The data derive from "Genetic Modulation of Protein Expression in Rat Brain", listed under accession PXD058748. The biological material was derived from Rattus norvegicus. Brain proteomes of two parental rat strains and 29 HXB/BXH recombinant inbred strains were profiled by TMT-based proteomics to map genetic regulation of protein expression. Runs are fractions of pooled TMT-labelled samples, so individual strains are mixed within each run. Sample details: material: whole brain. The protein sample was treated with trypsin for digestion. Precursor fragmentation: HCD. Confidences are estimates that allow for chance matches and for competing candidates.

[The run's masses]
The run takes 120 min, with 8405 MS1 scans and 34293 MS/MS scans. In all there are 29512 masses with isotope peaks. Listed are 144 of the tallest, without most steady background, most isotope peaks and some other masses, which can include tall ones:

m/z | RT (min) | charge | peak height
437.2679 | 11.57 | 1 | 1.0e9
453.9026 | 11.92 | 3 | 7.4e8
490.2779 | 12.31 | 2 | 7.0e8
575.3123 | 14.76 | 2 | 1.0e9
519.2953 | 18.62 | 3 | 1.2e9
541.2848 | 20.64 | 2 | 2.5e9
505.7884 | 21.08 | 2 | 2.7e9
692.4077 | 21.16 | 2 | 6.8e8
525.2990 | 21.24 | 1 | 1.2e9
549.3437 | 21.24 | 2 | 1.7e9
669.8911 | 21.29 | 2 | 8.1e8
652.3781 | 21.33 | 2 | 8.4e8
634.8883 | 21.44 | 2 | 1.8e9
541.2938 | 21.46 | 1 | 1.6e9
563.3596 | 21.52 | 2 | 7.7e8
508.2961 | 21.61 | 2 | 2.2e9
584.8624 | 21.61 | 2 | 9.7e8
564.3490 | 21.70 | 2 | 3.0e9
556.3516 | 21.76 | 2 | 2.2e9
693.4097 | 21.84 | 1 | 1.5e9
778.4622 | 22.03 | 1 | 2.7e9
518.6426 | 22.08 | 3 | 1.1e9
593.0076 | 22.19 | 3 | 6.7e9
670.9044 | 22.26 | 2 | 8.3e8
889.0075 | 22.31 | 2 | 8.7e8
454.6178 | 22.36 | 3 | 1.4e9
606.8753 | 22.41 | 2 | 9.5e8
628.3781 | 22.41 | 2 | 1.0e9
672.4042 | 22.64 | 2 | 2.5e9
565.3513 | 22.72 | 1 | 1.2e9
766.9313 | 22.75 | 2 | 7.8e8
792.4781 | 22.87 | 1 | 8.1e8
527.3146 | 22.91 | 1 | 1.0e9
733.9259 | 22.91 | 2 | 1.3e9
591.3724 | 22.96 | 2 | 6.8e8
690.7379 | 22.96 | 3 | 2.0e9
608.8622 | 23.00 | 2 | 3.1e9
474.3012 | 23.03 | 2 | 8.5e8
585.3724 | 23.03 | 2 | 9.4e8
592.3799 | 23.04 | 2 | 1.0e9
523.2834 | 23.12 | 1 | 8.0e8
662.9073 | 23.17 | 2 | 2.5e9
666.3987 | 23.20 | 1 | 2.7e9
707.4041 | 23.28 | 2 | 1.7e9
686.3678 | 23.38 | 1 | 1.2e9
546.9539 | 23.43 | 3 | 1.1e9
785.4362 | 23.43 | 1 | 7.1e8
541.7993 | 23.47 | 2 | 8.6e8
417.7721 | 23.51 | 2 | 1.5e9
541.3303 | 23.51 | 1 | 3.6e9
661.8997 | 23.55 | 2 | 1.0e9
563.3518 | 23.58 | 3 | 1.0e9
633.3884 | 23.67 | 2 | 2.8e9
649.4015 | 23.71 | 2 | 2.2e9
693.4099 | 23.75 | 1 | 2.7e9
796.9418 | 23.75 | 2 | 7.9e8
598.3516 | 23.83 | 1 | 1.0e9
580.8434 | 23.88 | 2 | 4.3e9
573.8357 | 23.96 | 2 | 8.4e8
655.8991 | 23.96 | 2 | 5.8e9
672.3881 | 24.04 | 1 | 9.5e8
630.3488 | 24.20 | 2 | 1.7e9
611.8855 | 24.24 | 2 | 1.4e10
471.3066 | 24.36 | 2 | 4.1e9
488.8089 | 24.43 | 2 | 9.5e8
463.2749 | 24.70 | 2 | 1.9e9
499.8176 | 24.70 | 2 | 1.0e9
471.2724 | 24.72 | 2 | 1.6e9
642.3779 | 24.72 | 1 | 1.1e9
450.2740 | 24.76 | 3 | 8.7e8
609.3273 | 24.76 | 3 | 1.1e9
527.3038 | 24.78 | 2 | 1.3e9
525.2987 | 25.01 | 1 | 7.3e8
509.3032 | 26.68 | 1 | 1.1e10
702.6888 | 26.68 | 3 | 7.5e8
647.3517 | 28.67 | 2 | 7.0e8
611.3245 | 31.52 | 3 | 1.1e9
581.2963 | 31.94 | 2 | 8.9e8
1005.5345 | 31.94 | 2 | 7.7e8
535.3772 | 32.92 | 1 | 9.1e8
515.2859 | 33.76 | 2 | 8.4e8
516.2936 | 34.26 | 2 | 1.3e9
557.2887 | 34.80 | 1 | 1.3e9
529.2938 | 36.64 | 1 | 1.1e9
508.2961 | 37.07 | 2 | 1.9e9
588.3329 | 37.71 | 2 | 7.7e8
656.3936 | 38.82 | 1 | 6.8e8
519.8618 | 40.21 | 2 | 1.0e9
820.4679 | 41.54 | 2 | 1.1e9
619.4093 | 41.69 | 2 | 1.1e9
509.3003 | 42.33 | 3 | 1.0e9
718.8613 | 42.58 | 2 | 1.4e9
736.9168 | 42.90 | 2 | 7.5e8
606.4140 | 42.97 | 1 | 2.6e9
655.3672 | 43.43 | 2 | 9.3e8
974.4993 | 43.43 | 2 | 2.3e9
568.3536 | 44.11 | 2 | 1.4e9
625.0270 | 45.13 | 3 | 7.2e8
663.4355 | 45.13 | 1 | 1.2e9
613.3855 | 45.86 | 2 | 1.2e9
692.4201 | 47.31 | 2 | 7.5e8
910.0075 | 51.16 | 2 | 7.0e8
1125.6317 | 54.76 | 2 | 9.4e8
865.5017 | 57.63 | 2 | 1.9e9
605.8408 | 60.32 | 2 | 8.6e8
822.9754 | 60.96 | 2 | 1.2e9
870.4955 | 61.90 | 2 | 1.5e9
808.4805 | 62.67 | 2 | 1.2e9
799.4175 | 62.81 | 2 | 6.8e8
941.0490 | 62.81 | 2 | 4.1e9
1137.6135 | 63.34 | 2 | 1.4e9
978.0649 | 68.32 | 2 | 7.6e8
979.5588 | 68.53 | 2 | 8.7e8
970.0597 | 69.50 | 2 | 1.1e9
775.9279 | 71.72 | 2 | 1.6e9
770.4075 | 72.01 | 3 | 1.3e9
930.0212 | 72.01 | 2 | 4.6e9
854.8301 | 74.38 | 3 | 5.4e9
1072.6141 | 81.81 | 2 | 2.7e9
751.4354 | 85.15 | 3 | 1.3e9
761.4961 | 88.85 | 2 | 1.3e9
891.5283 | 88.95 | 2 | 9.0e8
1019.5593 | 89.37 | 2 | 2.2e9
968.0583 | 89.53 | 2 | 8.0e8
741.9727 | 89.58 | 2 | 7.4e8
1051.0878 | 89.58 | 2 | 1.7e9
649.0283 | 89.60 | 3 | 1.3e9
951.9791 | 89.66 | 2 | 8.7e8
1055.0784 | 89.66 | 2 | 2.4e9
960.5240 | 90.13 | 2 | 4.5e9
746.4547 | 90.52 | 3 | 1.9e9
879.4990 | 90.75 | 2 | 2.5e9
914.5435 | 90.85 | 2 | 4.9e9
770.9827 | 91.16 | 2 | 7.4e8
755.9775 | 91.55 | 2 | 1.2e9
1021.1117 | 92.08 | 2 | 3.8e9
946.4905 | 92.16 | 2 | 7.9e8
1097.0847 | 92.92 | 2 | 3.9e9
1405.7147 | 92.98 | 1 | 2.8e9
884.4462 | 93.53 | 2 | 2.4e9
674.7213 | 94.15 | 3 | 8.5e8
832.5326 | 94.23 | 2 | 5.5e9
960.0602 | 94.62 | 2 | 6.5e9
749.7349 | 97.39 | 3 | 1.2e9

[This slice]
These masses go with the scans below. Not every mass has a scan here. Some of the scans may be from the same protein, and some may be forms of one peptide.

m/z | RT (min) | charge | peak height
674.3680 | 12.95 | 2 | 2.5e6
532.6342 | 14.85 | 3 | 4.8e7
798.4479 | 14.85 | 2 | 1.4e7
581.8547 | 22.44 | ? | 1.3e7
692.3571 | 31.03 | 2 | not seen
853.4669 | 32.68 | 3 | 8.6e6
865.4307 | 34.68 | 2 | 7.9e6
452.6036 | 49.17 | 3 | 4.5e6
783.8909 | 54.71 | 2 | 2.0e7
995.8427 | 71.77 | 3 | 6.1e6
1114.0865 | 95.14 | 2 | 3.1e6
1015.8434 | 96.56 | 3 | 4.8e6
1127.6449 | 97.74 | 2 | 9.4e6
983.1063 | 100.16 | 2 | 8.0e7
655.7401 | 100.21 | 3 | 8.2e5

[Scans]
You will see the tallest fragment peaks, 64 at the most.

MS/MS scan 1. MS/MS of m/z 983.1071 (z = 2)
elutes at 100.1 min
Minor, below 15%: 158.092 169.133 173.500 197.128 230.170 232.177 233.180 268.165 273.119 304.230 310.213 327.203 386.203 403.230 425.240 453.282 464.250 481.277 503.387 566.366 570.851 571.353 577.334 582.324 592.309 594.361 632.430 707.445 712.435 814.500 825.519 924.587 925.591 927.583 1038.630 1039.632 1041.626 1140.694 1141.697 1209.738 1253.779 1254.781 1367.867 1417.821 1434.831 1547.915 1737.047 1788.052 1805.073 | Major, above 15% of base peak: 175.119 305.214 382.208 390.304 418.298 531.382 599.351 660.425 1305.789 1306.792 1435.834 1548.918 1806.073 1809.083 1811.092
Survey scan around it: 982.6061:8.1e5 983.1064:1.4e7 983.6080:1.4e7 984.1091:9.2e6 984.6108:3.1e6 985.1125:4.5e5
Sequences that fit: {"[TMTpro]-ILEPGLNVLIPVLDR": "99%"}
From: Stomatin-like protein 2, mitochondrial (Stoml2, Q4FZT0)
Peak assignments:
y1-NH3	158.092
int PV-CO	169.133
y1	175.119
int PV	197.128
int PGL	268.165
y2-NH3	273.119
intact tag	305.214
int IPV	310.213
int LNV	327.203
int PGLN	382.208
y3-NH3	386.203
a1	390.304
y3	403.230
b1	418.298
int PVLD	425.240
int PGLNV	481.277
a2	503.387
b2	531.382
y5-NH3	582.324
int PGLNVL	594.361
y5	599.351
a3	632.430
b3	660.425
y6	712.435
b5	814.500
y7	825.519
y8	924.587
y8 isotope	925.591
b6	927.583
y9	1038.630
b7	1041.626
b8	1140.694
b8 isotope	1141.697
b9	1253.779
b9 isotope	1254.781
y12	1305.789
y13	1434.831
y14	1547.915

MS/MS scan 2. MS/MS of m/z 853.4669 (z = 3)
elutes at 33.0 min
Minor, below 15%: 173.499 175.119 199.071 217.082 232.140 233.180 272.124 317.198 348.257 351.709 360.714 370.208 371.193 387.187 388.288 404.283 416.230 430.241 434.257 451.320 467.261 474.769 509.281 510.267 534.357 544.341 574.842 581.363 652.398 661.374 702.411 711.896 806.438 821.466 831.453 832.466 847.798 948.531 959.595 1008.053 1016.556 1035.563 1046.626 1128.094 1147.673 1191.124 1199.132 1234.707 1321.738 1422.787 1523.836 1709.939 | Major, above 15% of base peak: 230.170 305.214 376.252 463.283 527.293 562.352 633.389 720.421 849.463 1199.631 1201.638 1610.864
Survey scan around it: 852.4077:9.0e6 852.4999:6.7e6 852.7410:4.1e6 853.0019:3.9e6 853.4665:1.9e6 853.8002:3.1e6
Sequences that fit: {"[TMTpro]-ASVASEVSTTSSTSK[TMTpro]PPTGR": "99%"}
From: Centrosomal protein 170 (Cep170, A0A0G2K315)
Peak assignments:
y1	175.119
int SE-H2O	199.071
int SE	217.082
y2	232.140
intact tag	305.214
a1	348.257
b1	376.252
int VASE	387.187
y4	430.241
b2	463.283
y5-H2O	509.281
y5-NH3	510.267
y5	527.293
a3	534.357
b3-H2O	544.341
b3	562.352
b4	633.389
y10++	661.374
b5-H2O	702.411
y11++	711.896
b5	720.421
a6	821.466
b6-H2O	831.453
prec-NH3+++	847.798
b6	849.463
b7	948.531
y6	959.595
b15++	1016.556
b8	1035.563
y7	1046.626
y8	1147.673
y9	1234.707
y10	1321.738
y11	1422.787
y12	1523.836
y13	1610.864
y14	1709.939

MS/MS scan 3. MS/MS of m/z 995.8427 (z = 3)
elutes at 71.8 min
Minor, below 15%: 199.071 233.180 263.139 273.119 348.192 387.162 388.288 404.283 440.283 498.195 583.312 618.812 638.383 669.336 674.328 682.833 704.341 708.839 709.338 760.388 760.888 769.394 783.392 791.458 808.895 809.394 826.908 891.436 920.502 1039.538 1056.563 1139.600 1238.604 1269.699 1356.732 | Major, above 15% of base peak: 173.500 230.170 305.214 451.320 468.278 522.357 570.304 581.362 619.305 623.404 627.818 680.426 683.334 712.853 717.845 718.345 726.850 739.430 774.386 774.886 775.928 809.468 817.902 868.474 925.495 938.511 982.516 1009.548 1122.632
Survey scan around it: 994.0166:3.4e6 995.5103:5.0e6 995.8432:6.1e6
Sequences that fit: {"[TMTpro]-YIGTEGGGM[Oxidation]DQSISFLAEEGTAK[TMTpro]": "99%"}
From: N-acetylgalactosamine kinase (Galk2, Q5XIG6)
Peak assignments:
intact tag	305.214
int ISF	348.192
a1	440.283
y1	451.320
b1	468.278
y2	522.357
b2	581.362
y3	623.404
b3	638.383
y4	680.426
b4	739.430
y5-H2O	791.458
y5	809.468
b5	868.474
y6-H2O	920.502
b6	925.495
y6	938.511
b7	982.516
y7	1009.548
b8	1039.538
y8	1122.632
y9	1269.699
y10	1356.732

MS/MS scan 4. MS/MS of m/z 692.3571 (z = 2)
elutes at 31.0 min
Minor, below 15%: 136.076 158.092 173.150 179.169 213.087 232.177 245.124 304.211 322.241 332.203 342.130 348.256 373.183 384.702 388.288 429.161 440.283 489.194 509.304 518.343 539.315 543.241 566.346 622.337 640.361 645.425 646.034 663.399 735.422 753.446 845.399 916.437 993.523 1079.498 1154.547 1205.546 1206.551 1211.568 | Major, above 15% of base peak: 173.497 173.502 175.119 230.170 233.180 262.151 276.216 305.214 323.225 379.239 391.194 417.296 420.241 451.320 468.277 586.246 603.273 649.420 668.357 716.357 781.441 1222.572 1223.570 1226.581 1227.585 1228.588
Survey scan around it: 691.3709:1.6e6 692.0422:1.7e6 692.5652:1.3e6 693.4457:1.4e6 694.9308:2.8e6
Sequences that fit: {"[TMTpro]-YAEIPDESR": "99%"}
From: Dedicator of cytokinesis 11 (Dock11, A0A0G2JV16)
Peak assignments:
immonium Y	136.076
y1-NH3	158.092
y1	175.119
int PD	213.087
y2-NH3	245.124
y2	262.151
intact tag	305.214
int PDE	342.130
y3-H2O	373.183
y3	391.194
int PDES	429.161
a1	440.283
b1	468.277
y4-NH3	489.194
b2	539.315
y5-NH3	586.246
y5	603.273
a3	640.361
b3	668.357
y6	716.357
a4	753.446
b4	781.441
y7	845.399
y8	916.437
b6	993.523

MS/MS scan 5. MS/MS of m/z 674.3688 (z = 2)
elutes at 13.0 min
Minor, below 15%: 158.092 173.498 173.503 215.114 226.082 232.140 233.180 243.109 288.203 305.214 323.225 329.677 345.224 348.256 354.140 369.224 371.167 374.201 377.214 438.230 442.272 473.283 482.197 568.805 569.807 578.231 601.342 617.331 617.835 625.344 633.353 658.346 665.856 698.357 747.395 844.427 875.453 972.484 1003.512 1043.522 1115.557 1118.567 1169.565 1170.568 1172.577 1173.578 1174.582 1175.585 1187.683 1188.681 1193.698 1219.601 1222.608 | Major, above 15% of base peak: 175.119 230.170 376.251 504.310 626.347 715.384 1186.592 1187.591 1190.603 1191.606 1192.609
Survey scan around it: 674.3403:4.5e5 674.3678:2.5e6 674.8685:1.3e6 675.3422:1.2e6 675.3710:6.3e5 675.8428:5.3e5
Sequences that fit: {"[TMTpro]-AQENQQIGR": "99%"}
From: DDHD domain containing 2 (Ddhd2, D3ZJ91)
Peak assignments:
y1-NH3	158.092
y1	175.119
y2-NH3	215.114
y2	232.140
intact tag	305.214
y3	345.224
a1	348.256
int NQQ	371.167
b1	376.251
y4	473.283
b2	504.310
y5	601.342
b3	633.353
prec-NH3++	665.856
y6-NH3	698.357
y6	715.384
b4	747.395
y7	844.427
b5	875.453
y8	972.484
b6	1003.512

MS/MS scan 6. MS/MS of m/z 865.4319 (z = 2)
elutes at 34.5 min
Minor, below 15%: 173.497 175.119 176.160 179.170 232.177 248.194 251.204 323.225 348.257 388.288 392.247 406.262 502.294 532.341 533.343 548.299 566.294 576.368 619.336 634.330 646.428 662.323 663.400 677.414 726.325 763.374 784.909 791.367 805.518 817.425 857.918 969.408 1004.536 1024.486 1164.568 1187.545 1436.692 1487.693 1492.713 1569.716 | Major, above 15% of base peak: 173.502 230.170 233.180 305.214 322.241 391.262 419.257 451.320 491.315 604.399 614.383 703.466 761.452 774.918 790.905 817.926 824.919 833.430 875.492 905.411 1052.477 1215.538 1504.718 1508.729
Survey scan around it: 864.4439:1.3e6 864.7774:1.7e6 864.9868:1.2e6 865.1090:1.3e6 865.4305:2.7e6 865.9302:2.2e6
Sequences that fit: {"[TMTpro]-NM[Oxidation]C[Carbamidomethyl]ENFYK[TMTpro]": "99%"}
From: Synaptojanin-1 (Synj1, Q62910)
Peak assignments:
intact tag	305.214
a1	391.262
b1	419.257
y1	451.320
b2-CH4SO	502.294
b2	566.294
y2	614.383
b3-CH4SO	662.323
b3	726.325
y3	761.452
b4-CH4SO	791.367
prec-CH4SO++	833.430
y4	875.492
b5-CH4SO	905.411
b5	969.408
y5	1004.536
b6-CH4SO	1052.477
y6	1164.568
b7-CH4SO	1215.538

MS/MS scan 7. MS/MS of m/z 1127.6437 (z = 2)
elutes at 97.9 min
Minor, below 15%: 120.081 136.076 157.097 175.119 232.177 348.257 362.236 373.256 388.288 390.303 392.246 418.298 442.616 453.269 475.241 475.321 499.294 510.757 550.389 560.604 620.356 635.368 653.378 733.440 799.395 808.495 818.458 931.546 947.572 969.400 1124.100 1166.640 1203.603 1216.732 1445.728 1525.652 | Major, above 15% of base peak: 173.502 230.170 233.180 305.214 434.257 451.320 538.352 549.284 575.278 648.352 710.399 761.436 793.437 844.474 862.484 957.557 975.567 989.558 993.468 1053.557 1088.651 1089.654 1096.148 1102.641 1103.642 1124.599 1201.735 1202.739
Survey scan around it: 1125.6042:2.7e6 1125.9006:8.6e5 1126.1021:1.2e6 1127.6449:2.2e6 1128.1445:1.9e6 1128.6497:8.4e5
Sequences that fit: {"[TMTpro]-EDVLTLLLPVM[Oxidation]GDSK[TMTpro]": "99%"}
From: 26S proteasome non-ATPase regulatory subunit 2 (Psmd2, Q4FZT9)
Peak assignments:
intact tag	305.214
b1	434.257
y1	451.320
y2	538.352
b2	549.284
a3	620.356
y3-H2O	635.368
b3	648.352
y3	653.378
y4	710.399
a4	733.440
b4	761.436
y5-CH4SO	793.437
b5-H2O	844.474
b5	862.484
a6	947.572
b6-H2O	957.557
b6	975.567
y7-CH4SO	989.558
y7	1053.557
b7	1088.651
b7 isotope	1089.654
y8-CH4SO	1102.641
y8-CH4SO isotope	1103.642
y8	1166.640
b8	1201.735
b8 isotope	1202.739

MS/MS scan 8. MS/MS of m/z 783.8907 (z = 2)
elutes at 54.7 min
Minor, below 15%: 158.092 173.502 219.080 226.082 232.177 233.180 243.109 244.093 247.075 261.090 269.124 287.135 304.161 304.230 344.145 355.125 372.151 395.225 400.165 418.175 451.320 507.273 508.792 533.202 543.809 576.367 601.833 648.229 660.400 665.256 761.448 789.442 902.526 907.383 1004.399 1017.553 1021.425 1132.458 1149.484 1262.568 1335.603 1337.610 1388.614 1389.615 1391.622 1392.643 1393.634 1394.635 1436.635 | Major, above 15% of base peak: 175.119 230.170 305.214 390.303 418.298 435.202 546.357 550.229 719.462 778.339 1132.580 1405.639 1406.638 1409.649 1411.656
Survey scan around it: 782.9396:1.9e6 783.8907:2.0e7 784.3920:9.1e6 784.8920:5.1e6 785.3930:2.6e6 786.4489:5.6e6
Sequences that fit: {"[TMTpro]-LQNELDDMER": "99%"}
From: Coiled-coil domain containing 136 (Ccdc136, D4AAR7)
Peak assignments:
y1-NH3	158.092
y1	175.119
int DM-CO	219.080
int NE-H2O	226.082
int QN	243.109
int NE	244.093
int DM	247.075
int ME	261.090
y2-NH3	287.135
y2	304.161
intact tag	305.214
int LDD	344.145
int QNE	372.151
a1	390.303
y3-NH3	418.175
b1	418.298
y3	435.202
y4-NH3	533.202
b2	546.357
y4	550.229
y5-NH3	648.229
b3	660.400
y5	665.256
a4	761.448
y6	778.339
b4	789.442
b5	902.526
y7	907.383
y8-NH3	1004.399
b6	1017.553
y8	1021.425
y9-NH3	1132.458
b7	1132.580
y9	1149.484

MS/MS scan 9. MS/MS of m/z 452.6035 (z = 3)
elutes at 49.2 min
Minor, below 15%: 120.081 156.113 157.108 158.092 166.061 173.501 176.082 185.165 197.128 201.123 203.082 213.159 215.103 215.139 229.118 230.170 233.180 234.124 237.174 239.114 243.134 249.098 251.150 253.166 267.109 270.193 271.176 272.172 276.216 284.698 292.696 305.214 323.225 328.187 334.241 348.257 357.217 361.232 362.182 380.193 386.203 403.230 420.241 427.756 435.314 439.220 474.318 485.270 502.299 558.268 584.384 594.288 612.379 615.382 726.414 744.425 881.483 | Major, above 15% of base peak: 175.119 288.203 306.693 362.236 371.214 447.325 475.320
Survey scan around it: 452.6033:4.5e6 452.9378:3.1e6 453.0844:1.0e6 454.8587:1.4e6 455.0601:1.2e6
Sequences that fit: {"[TMTpro]-GIHELVDIR": "99%"}
From: Bromodomain containing 8 (Brd8, A0A8I6ATL0)
Peak assignments:
y1-H2O	157.108
y1-NH3	158.092
y1	175.119
int LV-CO	185.165
int DI-CO	201.123
int LV	213.159
int VD	215.103
int EL-CO	215.139
int DI	229.118
int HE-CO	239.114
int EL	243.134
int HE-H2O	249.098
int IH	251.150
int HE	267.109
y2-H2O	270.193
y2-NH3	271.176
y2	288.203
intact tag	305.214
b3++	306.693
int LVD	328.187
a1	334.241
int IHE-H2O	362.182
b1	362.236
b4++	371.214
int IHE	380.193
y3-NH3	386.203
y3	403.230
b5++	427.756
a2	447.325
b2	475.320
y4-NH3	485.270
y4	502.299
a3	584.384
b3	612.379
y5	615.382
y6-H2O	726.414
y6	744.425
y7	881.483

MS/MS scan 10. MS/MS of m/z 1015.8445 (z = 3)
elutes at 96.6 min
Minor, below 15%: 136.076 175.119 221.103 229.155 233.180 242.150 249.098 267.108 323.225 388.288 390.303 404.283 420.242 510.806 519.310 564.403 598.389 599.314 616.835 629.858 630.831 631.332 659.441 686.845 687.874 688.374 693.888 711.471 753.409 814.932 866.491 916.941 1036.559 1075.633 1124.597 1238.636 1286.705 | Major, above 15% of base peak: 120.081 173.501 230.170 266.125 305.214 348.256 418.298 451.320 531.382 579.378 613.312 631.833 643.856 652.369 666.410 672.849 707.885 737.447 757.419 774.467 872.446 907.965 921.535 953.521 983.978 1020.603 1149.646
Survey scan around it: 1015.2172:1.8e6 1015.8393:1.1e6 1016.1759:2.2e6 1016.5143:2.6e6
Sequences that fit: {"[TMTpro]-ILQDFVEHQVDDAMM[Oxidation]SEASQK[TMTpro]": "50%", "[TMTpro]-ILQDFVEHQVDDAM[Oxidation]MSEASQK[TMTpro]": "45%"}
The doubt is over which residue is modified.
From: Asparagine synthetase [glutamine-hydrolyzing] (Asns, P49088)
Peak assignments for the leading candidate:
immonium F	120.081
int LQ	242.150
int EH-H2O	249.098
int HQ	266.125
int EH	267.108
intact tag	305.214
a1	390.303
b1	418.298
y1	451.320
b2	531.382
y2	579.378
b8++	643.856
b3	659.441
y3	666.410
b9++	707.885
y4	737.447
b10++	757.419
b4	774.467
b11++	814.932
y5	866.491
b12++	872.446
b13++	907.965
b5	921.535
y6	953.521
b6	1020.603
y7-CH4SO	1036.559
b7	1149.646
y9-CH4SO	1238.636
b8	1286.705

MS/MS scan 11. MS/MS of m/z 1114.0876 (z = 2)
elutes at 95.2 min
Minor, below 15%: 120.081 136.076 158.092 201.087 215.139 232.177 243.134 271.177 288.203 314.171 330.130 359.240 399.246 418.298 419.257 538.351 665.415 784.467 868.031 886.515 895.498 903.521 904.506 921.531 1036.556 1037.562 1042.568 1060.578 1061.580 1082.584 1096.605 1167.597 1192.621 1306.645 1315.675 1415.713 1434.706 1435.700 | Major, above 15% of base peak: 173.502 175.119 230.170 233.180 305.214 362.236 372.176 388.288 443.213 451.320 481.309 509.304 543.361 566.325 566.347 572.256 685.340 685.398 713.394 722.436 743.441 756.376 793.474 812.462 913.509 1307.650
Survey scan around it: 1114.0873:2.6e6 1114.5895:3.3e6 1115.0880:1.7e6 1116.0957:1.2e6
Sequences that fit: {"[TMTpro]-GFGFVTFMDQAGVDK[TMTpro]": "99%"}
From: RNA-binding protein Musashi homolog 1 (Msi1, Q8K3P4)
Peak assignments:
immonium F	120.081
intact tag	305.214
b1	362.236
y1	451.320
a2	481.309
b2	509.304
b3	566.325
y2	566.347
y3	665.415
a4	685.398
b4	713.394
y4	722.436
a5	784.467
y5	793.474
b5	812.462
b6-H2O	895.498
y6-H2O	903.521
y6-NH3	904.506
b6	913.509
y6	921.531
y7	1036.556
b7-H2O	1042.568
b7	1060.578
b7 isotope	1061.580
y8	1167.597
b9	1306.645
y10	1415.713
b10	1434.706
b10 isotope	1435.700

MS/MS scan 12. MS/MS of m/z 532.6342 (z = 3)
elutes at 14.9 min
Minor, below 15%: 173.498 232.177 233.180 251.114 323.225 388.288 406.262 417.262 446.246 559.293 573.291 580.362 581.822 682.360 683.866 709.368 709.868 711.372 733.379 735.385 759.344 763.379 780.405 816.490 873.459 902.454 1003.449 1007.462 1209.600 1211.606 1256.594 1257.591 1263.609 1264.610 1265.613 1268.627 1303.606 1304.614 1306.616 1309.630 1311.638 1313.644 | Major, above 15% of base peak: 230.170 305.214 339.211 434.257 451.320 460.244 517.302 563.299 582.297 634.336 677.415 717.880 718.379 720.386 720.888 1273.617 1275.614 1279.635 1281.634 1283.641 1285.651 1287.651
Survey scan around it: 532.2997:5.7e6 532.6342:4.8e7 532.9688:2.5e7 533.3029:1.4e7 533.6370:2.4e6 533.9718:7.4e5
Sequences that fit: {"[TMTpro]-EEAERPEK[TMTpro]": "99%"}
From: Glucosidase 2 subunit beta (Prkcsh, F7EM53)
Peak assignments:
intact tag	305.214
y3++	339.211
a1	406.262
y4++	417.262
b1	434.257
y1	451.320
b5++	460.244
y6++	517.302
b2	563.299
b7++	573.291
y2	580.362
y7++	581.822
b3	634.336
y3	677.415
a4	735.385
b4	763.379
y4-NH3	816.490
b5-NH3	902.454

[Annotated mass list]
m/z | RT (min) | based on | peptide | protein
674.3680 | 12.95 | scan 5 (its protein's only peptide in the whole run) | [TMTpro]-AQENQQIGR | Ddhd2 (rests on one peptide)
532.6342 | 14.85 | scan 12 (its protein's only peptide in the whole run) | [TMTpro]-EEAERPEK[TMTpro] | Prkcsh (rests on one peptide)
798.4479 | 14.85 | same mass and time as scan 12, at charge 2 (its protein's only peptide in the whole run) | [TMTpro]-EEAERPEK[TMTpro] | Prkcsh (rests on one peptide)
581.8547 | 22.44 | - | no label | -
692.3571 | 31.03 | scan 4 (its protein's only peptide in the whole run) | [TMTpro]-YAEIPDESR | Dock11 (rests on one peptide)
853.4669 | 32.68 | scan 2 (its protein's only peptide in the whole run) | [TMTpro]-ASVASEVSTTSSTSK[TMTpro]PPTGR | Cep170 (rests on one peptide)
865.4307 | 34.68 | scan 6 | [TMTpro]-NM[Oxidation]C[Carbamidomethyl]ENFYK[TMTpro] | Synj1
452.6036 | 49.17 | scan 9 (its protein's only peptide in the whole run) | [TMTpro]-GIHELVDIR | Brd8 (rests on one peptide)
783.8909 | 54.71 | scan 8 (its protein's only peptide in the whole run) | [TMTpro]-LQNELDDMER | Ccdc136 (rests on one peptide)
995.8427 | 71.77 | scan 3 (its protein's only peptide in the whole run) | [TMTpro]-YIGTEGGGM[Oxidation]DQSISFLAEEGTAK[TMTpro] | Galk2 (rests on one peptide)
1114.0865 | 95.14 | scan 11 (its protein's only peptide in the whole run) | [TMTpro]-GFGFVTFMDQAGVDK[TMTpro] | Msi1 (rests on one peptide)
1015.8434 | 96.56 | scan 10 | [TMTpro]-ILQDFVEHQVDDAMM[Oxidation]SEASQK[TMTpro] (site uncertain) | Asns
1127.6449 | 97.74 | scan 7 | [TMTpro]-EDVLTLLLPVM[Oxidation]GDSK[TMTpro] | Psmd2
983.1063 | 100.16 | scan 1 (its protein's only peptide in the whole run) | [TMTpro]-ILEPGLNVLIPVLDR | Stoml2 (rests on one peptide)
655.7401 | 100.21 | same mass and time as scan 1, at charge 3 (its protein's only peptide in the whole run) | [TMTpro]-ILEPGLNVLIPVLDR | Stoml2 (rests on one peptide)